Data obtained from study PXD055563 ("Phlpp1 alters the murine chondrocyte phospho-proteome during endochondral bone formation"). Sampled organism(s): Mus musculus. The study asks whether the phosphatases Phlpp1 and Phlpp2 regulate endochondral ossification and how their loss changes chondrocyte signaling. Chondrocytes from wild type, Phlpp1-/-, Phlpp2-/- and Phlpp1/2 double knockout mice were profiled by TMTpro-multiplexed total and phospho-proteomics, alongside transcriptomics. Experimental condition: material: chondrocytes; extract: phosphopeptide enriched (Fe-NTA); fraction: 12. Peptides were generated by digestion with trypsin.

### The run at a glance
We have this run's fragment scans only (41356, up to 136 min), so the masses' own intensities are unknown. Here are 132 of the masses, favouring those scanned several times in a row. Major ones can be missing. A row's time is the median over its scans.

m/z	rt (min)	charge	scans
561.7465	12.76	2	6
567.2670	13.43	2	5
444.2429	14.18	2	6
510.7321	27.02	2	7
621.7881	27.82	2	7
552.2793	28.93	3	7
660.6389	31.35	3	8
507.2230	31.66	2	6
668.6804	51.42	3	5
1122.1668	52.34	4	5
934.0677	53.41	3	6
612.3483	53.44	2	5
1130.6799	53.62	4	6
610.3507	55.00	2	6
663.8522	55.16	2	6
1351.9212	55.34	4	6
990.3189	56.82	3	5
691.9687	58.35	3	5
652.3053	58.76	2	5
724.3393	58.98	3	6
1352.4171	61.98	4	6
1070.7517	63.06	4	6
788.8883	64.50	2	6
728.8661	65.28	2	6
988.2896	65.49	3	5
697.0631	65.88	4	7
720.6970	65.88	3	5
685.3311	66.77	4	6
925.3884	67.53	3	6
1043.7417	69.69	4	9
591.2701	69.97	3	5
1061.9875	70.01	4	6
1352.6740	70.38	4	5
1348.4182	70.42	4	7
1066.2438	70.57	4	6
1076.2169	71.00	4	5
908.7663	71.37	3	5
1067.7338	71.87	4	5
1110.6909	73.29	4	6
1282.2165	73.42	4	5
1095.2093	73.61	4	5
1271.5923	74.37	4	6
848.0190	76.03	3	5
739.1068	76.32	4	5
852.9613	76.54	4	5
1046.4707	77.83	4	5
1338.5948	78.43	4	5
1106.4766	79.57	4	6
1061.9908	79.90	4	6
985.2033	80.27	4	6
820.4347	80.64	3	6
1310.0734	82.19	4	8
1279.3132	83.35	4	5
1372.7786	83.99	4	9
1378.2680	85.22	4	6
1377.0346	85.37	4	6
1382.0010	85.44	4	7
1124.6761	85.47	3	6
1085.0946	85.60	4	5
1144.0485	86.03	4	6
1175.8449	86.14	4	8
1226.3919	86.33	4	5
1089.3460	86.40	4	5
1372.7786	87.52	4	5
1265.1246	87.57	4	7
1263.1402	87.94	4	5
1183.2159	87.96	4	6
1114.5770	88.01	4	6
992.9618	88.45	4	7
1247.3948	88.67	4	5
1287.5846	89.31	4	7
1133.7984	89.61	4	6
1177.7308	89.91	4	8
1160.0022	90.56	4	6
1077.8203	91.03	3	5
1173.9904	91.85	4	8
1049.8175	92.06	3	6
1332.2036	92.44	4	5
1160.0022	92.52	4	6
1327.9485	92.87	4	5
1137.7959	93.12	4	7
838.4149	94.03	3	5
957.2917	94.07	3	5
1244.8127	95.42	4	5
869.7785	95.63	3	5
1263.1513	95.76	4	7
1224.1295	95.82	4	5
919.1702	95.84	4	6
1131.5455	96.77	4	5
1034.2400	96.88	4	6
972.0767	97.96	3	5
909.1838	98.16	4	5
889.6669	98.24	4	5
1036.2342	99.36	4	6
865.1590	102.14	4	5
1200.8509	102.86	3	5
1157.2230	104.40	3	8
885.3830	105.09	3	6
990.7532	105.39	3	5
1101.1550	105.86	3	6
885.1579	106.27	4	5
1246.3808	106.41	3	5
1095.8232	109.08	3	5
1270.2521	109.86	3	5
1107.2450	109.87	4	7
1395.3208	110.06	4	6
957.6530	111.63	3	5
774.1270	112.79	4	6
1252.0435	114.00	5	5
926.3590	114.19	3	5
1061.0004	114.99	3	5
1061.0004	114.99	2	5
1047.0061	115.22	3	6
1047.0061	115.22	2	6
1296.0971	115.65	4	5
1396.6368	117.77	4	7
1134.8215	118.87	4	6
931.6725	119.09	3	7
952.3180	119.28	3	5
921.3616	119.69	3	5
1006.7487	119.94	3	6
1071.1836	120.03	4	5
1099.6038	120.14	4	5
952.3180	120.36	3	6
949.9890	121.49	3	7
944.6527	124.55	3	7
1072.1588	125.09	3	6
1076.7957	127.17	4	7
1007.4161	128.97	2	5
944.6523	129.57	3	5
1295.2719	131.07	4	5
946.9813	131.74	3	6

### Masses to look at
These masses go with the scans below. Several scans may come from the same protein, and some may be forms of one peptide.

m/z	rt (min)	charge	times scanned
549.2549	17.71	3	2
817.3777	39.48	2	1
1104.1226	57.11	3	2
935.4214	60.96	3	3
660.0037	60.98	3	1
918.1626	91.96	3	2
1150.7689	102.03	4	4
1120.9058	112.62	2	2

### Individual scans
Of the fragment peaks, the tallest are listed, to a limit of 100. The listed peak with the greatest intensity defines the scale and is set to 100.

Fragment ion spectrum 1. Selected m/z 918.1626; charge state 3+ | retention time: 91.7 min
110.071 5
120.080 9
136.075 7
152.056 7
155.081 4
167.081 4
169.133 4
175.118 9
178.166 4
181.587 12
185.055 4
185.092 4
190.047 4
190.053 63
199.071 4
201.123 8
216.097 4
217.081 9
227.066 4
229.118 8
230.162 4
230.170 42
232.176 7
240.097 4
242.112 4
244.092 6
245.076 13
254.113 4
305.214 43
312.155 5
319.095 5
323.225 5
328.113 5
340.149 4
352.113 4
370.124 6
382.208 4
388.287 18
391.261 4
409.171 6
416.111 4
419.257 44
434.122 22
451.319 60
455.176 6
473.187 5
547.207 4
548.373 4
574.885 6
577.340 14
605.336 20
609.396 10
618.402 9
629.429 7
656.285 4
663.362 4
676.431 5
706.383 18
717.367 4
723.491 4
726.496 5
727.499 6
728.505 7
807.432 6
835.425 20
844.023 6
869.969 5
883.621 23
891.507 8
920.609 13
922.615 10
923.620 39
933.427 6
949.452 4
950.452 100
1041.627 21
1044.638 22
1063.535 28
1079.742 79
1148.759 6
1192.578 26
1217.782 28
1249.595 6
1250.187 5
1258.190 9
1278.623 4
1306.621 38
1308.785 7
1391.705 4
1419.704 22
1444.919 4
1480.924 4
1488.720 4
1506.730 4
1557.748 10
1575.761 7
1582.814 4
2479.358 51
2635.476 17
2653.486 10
Leading candidate: [TMTpro]-NWTEDIEGGISS[Phospho]PVK[TMTpro]K[TMTpro] (0.99)
Annotation:
  201.12 internal IS
  217.08 internal ED-CO
  227.07 internal ED-H2O
  229.12 internal DI
  244.09 internal EGG
  245.08 internal ED
  305.21 cleaved tag
  391.26 a1
  419.26 b1
  451.32 y1
  574.89 y5-H3PO4 2+
  577.34 a2
  605.34 b2
  618.40 y6-H3PO4 2+
  629.43 internal PVK[TMTpro]
  706.38 b3
  807.43 a4
  835.43 b4
  883.62 y2
  933.43 b5-NH3
  950.45 b5
  1063.54 b6
  1079.74 y4
  1148.76 y5-H3PO4
  1192.58 b7
  1249.60 b8
  1278.62 a9
  1306.62 b9
  1391.71 a10
  1419.70 b10
  1488.72 b11-H2O
  1506.73 b11
  1575.76 b12-H3PO4

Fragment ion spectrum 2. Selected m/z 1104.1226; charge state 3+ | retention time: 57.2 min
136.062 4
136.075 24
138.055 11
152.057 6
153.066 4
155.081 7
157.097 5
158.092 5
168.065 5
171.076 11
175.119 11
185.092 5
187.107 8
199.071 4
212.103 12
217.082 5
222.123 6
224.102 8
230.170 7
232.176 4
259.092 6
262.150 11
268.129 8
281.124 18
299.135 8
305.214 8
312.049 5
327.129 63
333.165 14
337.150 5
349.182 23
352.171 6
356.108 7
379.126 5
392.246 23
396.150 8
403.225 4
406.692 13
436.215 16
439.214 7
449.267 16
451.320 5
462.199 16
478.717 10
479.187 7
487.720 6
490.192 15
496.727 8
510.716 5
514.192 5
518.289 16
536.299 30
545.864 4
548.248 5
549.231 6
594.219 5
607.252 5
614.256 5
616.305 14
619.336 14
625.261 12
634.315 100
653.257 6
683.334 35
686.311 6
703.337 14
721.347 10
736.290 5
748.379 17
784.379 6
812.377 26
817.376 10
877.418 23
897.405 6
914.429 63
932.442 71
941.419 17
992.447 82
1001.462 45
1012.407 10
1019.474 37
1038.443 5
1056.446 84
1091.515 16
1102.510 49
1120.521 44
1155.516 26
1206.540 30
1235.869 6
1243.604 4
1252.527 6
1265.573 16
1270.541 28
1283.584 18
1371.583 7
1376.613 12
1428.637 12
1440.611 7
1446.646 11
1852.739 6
Leading candidate: [TMTpro]-SGSM[Oxidation]EEDVDTSPGGDYYTSPNS[Phospho]PTSSSR (0.55); else [TMTpro]-SGSM[Oxidation]EEDVDTS[Phospho]PGGDYYTSPNSPTSSSR (0.40)
Same sequence; the site is what is uncertain.
Annotation, taking the likeliest candidate:
  136.08 Imm-Y
  155.08 internal PG
  157.10 internal SP-CO
  158.09 y1-NH3
  175.12 y1
  185.09 internal SP
  199.07 internal DT-H2O
  212.10 internal PN
  217.08 internal DT
  259.09 internal EE
  262.15 y2
  281.12 internal SPN-H2O
  299.14 internal SPN
  305.21 cleaved tag
  327.13 internal PGGD
  349.18 y3
  352.17 y7-H3PO4 2+
  392.25 b1
  436.22 y4
  449.27 b2
  490.19 internal PGGDY
  518.29 b3-H2O
  536.30 b3
  616.31 y6-H2O
  619.34 b4-CH4SO
  634.32 y6
  653.26 internal PGGDYY
  683.33 b4
  703.34 y7-H3PO4
  748.38 b5-CH4SO
  784.38 a5
  812.38 b5
  817.38 y8-H3PO4
  877.42 b6-CH4SO
  914.43 y9-H3PO4
  941.42 b6
  992.45 b7-CH4SO
  1001.46 y10-H3PO4
  1012.41 y9
  1038.44 b7-H2O
  1056.45 b7
  1091.52 b8-CH4SO
  1102.51 y11-H3PO4
  1155.52 b8
  1206.54 b9-CH4SO
  1252.53 b9-H2O
  1265.57 y12-H3PO4
  1270.54 b9
  1371.58 b10
  1428.64 y13-H3PO4
  1440.61 b11-H2O
  1852.74 y17

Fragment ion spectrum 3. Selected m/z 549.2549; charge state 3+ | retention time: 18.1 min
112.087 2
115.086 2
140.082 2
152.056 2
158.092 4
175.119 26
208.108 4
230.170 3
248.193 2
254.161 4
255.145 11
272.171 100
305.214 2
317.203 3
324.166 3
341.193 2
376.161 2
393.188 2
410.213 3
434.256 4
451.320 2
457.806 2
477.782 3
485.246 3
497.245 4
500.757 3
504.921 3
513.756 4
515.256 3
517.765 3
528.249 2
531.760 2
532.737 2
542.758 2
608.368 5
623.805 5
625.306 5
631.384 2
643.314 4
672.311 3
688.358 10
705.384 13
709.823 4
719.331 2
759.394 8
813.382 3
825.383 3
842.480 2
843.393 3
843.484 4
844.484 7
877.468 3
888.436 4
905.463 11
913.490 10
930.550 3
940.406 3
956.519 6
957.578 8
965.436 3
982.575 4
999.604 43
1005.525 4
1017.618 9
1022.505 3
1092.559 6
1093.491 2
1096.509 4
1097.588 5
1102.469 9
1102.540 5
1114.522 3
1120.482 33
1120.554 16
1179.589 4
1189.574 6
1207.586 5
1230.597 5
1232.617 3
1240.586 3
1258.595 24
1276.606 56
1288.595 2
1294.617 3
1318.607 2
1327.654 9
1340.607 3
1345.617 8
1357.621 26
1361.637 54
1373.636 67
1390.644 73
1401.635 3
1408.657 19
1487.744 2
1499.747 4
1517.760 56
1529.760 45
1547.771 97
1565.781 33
Leading candidate: [TMTpro]-ERDAEQSSS[Phospho]PR (0.98)
Annotation:
  112.09 Imm-R-NH3
  158.09 y1-NH3
  175.12 y1
  254.16 y2-H2O
  255.15 y2-NH3
  272.17 y2
  305.21 cleaved tag
  341.19 y3-H3PO4
  434.26 b1
  515.26 y5-H3PO4
  643.31 y6-H3PO4
  688.36 b3-NH3
  705.38 b3
  759.39 b4-NH3
  843.39 y8-H3PO4
  877.47 a5
  888.44 b5-NH3
  905.46 b5
  1092.56 a7
  1102.54 b7-H2O
  1114.52 y10-H3PO4
  1120.55 b7
  1179.59 a8
  1189.57 b8-H2O
  1207.59 b8
  1276.61 b9-H3PO4

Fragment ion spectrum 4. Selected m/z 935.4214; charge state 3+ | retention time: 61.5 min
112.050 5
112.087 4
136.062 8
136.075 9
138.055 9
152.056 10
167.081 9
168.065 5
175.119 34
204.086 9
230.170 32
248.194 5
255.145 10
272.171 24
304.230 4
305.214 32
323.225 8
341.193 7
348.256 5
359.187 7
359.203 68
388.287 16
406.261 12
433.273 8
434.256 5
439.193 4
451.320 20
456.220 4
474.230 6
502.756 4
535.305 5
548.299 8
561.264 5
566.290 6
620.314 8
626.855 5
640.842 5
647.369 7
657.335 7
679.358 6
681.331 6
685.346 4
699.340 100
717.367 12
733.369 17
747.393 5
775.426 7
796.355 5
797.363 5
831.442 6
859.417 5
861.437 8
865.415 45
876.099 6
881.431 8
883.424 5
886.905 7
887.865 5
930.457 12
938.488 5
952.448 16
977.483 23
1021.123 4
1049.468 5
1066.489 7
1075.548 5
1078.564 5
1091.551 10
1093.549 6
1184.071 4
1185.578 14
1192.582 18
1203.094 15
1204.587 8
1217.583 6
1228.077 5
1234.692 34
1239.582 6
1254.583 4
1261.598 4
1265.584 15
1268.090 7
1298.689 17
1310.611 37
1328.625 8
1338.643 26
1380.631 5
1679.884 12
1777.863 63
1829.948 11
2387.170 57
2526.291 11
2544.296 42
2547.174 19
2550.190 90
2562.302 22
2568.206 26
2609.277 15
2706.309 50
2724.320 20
Leading candidate: [TMTpro]-TEM[Oxidation]DK[TMTpro]S[Phospho]PFNSPS[Phospho]PQDSPR (0.60); else [TMTpro]-TEM[Oxidation]DK[TMTpro]S[Phospho]PFNS[Phospho]PSPQDSPR (0.40)
Same sequence; the site is what is uncertain.
Annotation, taking the likeliest candidate:
  112.09 Imm-R-NH3
  175.12 y1
  255.15 y2-NH3
  272.17 y2
  305.21 cleaved tag
  341.19 y3-H2O
  359.20 y3
  406.26 b1
  456.22 y4-H2O
  474.23 y4
  535.31 b2
  681.33 y6-H2O
  699.34 y6
  733.37 b4-CH4SO
  797.36 b4
  865.42 y8-H3PO4
  952.45 y9-H3PO4
  1066.49 y10-H3PO4
  1298.69 b6-H3PO4
  1310.61 y12-H3PO4
  1777.86 b10-CH4SO

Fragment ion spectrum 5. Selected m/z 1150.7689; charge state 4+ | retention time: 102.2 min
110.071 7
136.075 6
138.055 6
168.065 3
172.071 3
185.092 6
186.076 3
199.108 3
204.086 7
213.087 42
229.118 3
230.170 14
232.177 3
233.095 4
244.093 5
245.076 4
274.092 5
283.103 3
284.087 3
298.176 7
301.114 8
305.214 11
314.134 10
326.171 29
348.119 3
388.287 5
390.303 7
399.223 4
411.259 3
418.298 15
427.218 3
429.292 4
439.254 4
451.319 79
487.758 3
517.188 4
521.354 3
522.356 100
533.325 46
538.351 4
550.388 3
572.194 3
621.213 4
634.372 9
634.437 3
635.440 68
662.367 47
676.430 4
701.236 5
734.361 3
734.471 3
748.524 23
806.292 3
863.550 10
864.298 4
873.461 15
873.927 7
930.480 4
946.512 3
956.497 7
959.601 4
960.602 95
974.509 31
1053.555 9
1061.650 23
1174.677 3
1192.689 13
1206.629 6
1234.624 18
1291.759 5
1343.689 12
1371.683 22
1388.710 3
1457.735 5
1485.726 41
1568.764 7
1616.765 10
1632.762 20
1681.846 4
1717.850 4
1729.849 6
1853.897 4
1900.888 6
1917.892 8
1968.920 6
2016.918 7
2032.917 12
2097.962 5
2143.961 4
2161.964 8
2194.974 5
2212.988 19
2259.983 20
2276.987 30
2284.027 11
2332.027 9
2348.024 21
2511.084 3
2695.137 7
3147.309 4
Leading candidate: [TMTpro]-IDEPNTPYHNM[Oxidation]IGDDEDAYS[Phospho]DSEGNEVMTPDILAK[TMTpro] (0.70); else [TMTpro]-IDEPNTPYHNM[Oxidation]IGDDEDAYSDS[Phospho]EGNEVMTPDILAK[TMTpro] (0.30)
Same sequence; the site is what is uncertain.
Annotation, taking the likeliest candidate:
  110.07 Imm-H
  136.08 Imm-Y
  172.07 internal GN
  185.09 internal PD-CO
  199.11 internal TP
  213.09 internal PD
  229.12 internal EV
  233.10 internal MT
  244.09 internal NE
  245.08 internal DE
  283.10 internal EGN-H2O
  301.11 internal EGN
  305.21 cleaved tag
  314.13 internal TPD
  326.17 internal PDI
  390.30 a1
  418.30 b1
  427.22 internal TPDI
  439.25 internal PDIL
  451.32 y1
  522.36 y2
  533.33 b2
  634.37 a3
  635.44 y3
  662.37 b3
  734.36 b10-H2O 2+
  748.52 y4
  863.55 y5
  873.46 b5
  946.51 a6
  956.50 b6-H2O
  960.60 y6
  974.51 b6
  1053.56 b7-H2O
  1061.65 y7
  1174.68 y8-H2O
  1192.69 y8
  1206.63 a8
  1234.62 b8
  1291.76 y9
  1343.69 a9
  1371.68 b9
  1457.74 a10
  1485.73 b10
  1568.76 b11-CH4SO
  1632.76 b11
  1681.85 b12-CH4SO
  1853.90 b14-CH4SO
  1917.89 b14
  1968.92 b15-CH4SO
  2032.92 b15
  2097.96 b16-CH4SO
  2143.96 b16-H2O
  2161.96 b16
  2212.99 b17-CH4SO
  2276.99 b17
  2284.03 b18-CH4SO
  2348.02 b18
  2511.08 b19
  2695.14 b21-H3PO4

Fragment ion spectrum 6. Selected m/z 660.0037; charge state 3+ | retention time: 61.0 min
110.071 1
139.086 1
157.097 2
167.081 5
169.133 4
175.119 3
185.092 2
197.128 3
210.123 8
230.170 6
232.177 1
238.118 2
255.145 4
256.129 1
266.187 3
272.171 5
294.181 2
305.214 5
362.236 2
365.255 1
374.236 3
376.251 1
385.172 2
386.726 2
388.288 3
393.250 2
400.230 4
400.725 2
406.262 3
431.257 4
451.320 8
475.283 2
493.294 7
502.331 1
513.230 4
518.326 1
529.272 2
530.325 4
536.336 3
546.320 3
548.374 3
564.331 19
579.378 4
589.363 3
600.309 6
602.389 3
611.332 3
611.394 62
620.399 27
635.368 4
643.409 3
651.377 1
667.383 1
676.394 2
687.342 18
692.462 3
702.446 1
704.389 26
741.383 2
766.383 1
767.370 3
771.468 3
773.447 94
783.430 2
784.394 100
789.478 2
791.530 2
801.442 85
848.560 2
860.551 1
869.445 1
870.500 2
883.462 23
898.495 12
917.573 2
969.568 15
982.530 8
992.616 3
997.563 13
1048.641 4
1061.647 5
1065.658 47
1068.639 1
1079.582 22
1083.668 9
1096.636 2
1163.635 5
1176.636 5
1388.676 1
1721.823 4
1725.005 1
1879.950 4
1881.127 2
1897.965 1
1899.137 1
Leading candidate: [TMTpro]-TSAAS[Phospho]PPVVPSAEQPR (0.99)
Annotation:
  157.10 internal PS-CO
  167.08 internal PS-H2O
  169.13 internal PV-CO
  175.12 y1
  185.09 internal PS
  197.13 internal PV
  238.12 internal PSA-H2O
  255.15 y2-NH3
  256.13 internal PSA
  272.17 y2
  294.18 internal PPV
  305.21 cleaved tag
  385.17 internal PSAE
  393.25 internal PPVV
  400.23 y3
  406.26 b1
  475.28 b2-H2O
  493.29 b2
  513.23 internal PSAEQ
  529.27 y4
  536.34 a3
  546.32 b3-H2O
  564.33 b3
  600.31 y5
  635.37 b4
  687.34 y6
  704.39 b5-H3PO4
  766.38 y7-H2O
  767.37 y7-NH3
  784.39 y7
  801.44 b6-H3PO4
  883.46 y8
  898.50 b7-H3PO4
  982.53 y9
  997.56 b8-H3PO4
  1079.58 y10
  1096.64 b9-H3PO4
  1176.64 y11

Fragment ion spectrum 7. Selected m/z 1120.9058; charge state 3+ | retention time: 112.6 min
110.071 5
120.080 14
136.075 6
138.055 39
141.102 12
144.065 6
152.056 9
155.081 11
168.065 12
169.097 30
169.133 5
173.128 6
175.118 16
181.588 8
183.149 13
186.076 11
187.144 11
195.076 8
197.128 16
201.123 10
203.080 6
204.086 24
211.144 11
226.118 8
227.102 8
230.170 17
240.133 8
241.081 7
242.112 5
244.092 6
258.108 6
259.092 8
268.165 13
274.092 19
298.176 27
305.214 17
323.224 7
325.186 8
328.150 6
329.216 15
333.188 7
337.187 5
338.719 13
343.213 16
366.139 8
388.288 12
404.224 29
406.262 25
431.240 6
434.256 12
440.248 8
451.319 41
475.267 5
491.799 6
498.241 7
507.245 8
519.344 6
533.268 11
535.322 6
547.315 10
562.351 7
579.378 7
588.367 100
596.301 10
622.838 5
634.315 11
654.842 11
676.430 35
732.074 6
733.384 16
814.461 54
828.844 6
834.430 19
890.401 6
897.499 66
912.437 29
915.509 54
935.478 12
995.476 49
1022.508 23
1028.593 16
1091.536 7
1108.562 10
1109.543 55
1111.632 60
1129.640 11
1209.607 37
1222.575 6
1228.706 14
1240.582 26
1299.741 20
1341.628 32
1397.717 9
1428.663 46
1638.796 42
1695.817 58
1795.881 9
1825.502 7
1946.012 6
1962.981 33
Leading candidate: [TMTpro]-TLS[Phospho]PETITVAPAVGPLSTMSSTTVTEAGTR with an M+1 precursor (0.99)
Annotation:
  141.10 internal AP-CO
  155.08 internal GP
  169.10 internal AP
  173.13 internal TV-CO
  175.12 y1
  183.15 internal PL-CO
  201.12 internal TV
  211.14 internal PL
  227.10 internal PE
  240.13 internal APA
  258.11 internal EAG
  268.17 internal VAP
  298.18 internal PLS
  305.21 cleaved tag
  325.19 internal PAVG
  328.15 internal PET
  333.19 y3
  404.22 y4
  406.26 b1
  519.34 b2
  533.27 y5
  535.32 internal PAVGPL
  588.37 b3-H3PO4
  634.32 y6
  733.38 y7
  814.46 b5-H3PO4
  834.43 y8
  912.44 b5
  915.51 b6-H3PO4
  935.48 y9
  995.48 b6-H2O
  1022.51 y10
  1028.59 b7-H3PO4
  1091.54 y11-H2O
  1108.56 b7-H2O
  1109.54 y11
  1129.64 b8-H3PO4
  1209.61 b8-H2O
  1222.58 y12-H2O
  1228.71 b9-H3PO4
  1240.58 y12
  1299.74 b10-H3PO4
  1341.63 y13
  1397.72 b10
  1428.66 y14
  1638.80 y16
  1695.82 y17
  1962.98 y20

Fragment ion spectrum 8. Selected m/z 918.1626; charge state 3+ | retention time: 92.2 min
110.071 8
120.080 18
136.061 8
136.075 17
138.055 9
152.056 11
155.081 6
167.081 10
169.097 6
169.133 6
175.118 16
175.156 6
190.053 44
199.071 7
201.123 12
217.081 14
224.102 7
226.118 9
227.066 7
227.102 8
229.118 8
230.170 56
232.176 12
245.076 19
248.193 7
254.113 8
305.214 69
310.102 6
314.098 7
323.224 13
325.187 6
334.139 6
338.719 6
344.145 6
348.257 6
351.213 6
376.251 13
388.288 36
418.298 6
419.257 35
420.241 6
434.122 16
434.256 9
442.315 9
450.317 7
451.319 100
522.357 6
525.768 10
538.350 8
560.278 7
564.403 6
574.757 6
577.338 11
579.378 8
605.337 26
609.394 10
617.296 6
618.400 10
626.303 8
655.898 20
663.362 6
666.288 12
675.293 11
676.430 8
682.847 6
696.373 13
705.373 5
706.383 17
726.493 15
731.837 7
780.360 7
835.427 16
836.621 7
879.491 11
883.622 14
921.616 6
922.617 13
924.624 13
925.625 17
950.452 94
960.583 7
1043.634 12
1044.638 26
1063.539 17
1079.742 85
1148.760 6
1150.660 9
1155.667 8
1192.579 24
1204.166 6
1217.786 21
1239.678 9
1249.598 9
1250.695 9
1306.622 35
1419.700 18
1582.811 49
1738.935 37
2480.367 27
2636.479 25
Same precursor as scan 1. Recurring here: that scan's b6, b7, b8, b9, b10, y1, y2 and y4.
Leading candidate: [TMTpro]-NWTEDIEGGISS[Phospho]PVK[TMTpro]K[TMTpro] (0.95)
Annotation:
  305.21 cleaved tag
  419.26 b1
  442.32 y2 2+
  451.32 y1
  577.34 a2
  605.34 b2
  618.40 y6-H3PO4 2+
  706.38 b3
  835.43 b4
  883.62 y2
  950.45 b5
  1063.54 b6
  1079.74 y4
  1148.76 y5-H3PO4
  1192.58 b7
  1249.60 b8
  1306.62 b9
  1419.70 b10

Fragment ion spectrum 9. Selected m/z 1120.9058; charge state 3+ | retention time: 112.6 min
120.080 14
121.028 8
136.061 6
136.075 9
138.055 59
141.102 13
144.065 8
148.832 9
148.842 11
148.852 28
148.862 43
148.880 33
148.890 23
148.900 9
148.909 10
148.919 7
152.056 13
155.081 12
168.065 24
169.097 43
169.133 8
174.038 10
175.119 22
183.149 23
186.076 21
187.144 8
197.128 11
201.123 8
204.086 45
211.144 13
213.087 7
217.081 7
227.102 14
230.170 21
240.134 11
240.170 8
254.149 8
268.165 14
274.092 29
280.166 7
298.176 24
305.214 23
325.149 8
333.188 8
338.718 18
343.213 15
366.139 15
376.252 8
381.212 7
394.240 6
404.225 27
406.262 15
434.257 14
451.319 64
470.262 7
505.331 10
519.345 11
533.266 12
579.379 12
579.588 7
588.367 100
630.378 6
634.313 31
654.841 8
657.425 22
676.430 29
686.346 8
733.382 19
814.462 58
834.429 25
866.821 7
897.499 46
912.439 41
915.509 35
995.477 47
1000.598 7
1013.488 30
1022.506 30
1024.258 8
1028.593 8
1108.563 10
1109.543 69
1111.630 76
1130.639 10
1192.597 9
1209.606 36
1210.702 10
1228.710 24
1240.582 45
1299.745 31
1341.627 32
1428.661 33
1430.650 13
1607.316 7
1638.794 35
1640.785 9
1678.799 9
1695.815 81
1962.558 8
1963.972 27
Leading candidate: [TMTpro]-TLS[Phospho]PETITVAPAVGPLSTMSSTTVTEAGTR with an M+1 precursor (0.99)
Annotation:
  141.10 internal AP-CO
  155.08 internal GP
  169.10 internal AP
  175.12 y1
  183.15 internal PL-CO
  201.12 internal TV
  211.14 internal PL
  227.10 internal PE
  240.13 internal APA
  254.15 internal VGP
  268.17 internal VAP
  280.17 internal PLS-H2O
  298.18 internal PLS
  305.21 cleaved tag
  333.19 y3
  404.23 y4
  406.26 b1
  519.35 b2
  533.27 y5
  588.37 b3-H3PO4
  634.31 y6
  686.35 b3
  733.38 y7
  814.46 b5-H3PO4
  834.43 y8
  912.44 b5
  915.51 b6-H3PO4
  995.48 b6-H2O
  1013.49 b6
  1022.51 y10
  1028.59 b7-H3PO4
  1108.56 b7-H2O
  1109.54 y11
  1209.61 b8-H2O
  1228.71 b9-H3PO4
  1240.58 y12
  1299.75 b10-H3PO4
  1341.63 y13
  1428.66 y14
  1638.79 y16
  1678.80 y17-NH3
  1695.82 y17

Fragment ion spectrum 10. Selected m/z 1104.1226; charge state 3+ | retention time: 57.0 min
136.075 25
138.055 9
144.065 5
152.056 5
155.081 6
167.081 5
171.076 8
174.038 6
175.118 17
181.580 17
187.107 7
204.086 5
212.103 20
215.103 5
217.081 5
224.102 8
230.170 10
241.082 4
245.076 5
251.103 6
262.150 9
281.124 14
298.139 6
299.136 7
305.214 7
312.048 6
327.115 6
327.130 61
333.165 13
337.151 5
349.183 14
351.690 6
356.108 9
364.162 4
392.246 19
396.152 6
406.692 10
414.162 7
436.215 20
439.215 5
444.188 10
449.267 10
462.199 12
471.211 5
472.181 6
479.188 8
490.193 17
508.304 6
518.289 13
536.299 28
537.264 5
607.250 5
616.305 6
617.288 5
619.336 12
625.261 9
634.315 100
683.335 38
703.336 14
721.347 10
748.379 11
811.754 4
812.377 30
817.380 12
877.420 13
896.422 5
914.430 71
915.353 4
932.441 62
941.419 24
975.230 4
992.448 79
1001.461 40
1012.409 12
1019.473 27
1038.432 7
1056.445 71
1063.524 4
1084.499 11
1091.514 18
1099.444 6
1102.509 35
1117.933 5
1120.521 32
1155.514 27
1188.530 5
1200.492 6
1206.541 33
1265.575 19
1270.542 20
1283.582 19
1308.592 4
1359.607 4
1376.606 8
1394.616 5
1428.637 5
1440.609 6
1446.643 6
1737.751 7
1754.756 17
Leading candidate: [TMTpro]-SGSM[Oxidation]EEDVDTSPGGDYYTSPNS[Phospho]PTSSSR (0.98)
Annotation:
  136.08 Imm-Y
  155.08 internal PG
  175.12 y1
  187.11 internal DV-CO
  212.10 internal PN
  215.10 internal DV
  217.08 internal DT
  245.08 internal ED
  262.15 y2
  281.12 internal SPN-H2O
  299.14 internal SPN
  305.21 cleaved tag
  327.13 internal PGGD
  349.18 y3
  392.25 b1
  436.22 y4
  449.27 b2
  490.19 internal PGGDY
  508.30 a3
  518.29 b3-H2O
  536.30 b3
  537.26 y5
  616.31 y6-H2O
  617.29 y6-NH3
  619.34 b4-CH4SO
  634.32 y6
  683.34 b4
  703.34 y7-H3PO4
  748.38 b5-CH4SO
  812.38 b5
  817.38 y8-H3PO4
  877.42 b6-CH4SO
  914.43 y9-H3PO4
  915.35 y8
  941.42 b6
  992.45 b7-CH4SO
  1001.46 y10-H3PO4
  1012.41 y9
  1038.43 b7-H2O
  1056.45 b7
  1091.51 b8-CH4SO
  1099.44 y10
  1102.51 y11-H3PO4
  1155.51 b8
  1200.49 y11
  1206.54 b9-CH4SO
  1265.58 y12-H3PO4
  1270.54 b9
  1394.62 b11-CH4SO
  1428.64 y13-H3PO4
  1440.61 b11-H2O
  1754.76 y17-H3PO4

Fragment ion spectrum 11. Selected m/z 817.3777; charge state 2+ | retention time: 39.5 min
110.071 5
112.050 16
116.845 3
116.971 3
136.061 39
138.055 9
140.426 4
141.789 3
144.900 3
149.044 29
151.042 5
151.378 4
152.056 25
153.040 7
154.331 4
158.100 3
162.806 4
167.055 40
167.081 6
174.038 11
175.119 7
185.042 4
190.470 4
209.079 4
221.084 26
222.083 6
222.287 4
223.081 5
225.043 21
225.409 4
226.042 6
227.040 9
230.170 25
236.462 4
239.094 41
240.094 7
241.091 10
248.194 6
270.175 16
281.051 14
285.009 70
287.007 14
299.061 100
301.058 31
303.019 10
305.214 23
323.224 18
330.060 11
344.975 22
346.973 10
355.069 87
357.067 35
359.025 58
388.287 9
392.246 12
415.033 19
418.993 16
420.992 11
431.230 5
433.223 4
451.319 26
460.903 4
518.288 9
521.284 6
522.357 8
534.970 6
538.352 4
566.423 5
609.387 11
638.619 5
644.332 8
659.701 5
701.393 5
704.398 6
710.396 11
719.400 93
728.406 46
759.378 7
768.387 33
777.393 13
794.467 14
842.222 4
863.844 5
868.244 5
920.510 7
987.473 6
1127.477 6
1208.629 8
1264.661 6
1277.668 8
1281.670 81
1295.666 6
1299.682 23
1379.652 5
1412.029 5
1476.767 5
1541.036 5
Leading candidate: [TMTpro]-SGS[Phospho]GS[Phospho]GGASAK[TMTpro] (0.90)
Annotation:
  305.21 cleaved tag
  392.25 b1
  451.32 y1
  518.29 b3-H3PO4
  522.36 y2
  609.39 y3
  768.39 p-H3PO4 2+
  794.47 y6
  920.51 y8-H3PO4

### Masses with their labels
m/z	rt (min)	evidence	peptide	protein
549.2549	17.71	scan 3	[TMTpro]-ERDAEQSSS[Phospho]PR	Nfic
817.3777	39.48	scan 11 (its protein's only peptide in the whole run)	[TMTpro]-SGS[Phospho]GS[Phospho]GGASAK[TMTpro]	Wnk1 (rests on one peptide)
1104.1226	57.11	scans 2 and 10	[TMTpro]-SGSM[Oxidation]EEDVDTSPGGDYYTSPNS[Phospho]PTSSSR	Nfic
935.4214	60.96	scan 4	[TMTpro]-TEM[Oxidation]DK[TMTpro]S[Phospho]PFNSPS[Phospho]PQDSPR (site uncertain)	Nfic
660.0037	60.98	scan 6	[TMTpro]-TSAAS[Phospho]PPVVPSAEQPR	Ppp1r2
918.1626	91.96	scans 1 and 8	[TMTpro]-NWTEDIEGGISS[Phospho]PVK[TMTpro]K[TMTpro]	Nfic
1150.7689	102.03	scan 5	[TMTpro]-IDEPNTPYHNM[Oxidation]IGDDEDAYS[Phospho]DSEGNEVMTPDILAK[TMTpro] (site uncertain)	Ppp1r2
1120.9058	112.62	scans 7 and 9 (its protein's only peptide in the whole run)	[TMTpro]-TLS[Phospho]PETITVAPAVGPLSTMSSTTVTEAGTR with an M+1 precursor	Wnk1 (rests on one peptide)

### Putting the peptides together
- Scans 1, 2, 3, 4, 8 and 10: 4 peptides of Nuclear factor 1 C-type (Nfic, P70255). These scans cover residues 186-196 and 284-345 of its 439 residues.
- Scans 5 and 6: 2 peptides of Protein phosphatase inhibitor 2 (Ppp1r2, Q9DCL8). These scans cover residues 19-34 and 69-103 of its 206 residues.
- Scans 7, 9 and 11: 2 peptides of Serine/threonine-protein kinase WNK1 (Wnk1, P83741). These scans cover residues 181-191 and 1801-1830 of its 2377 residues.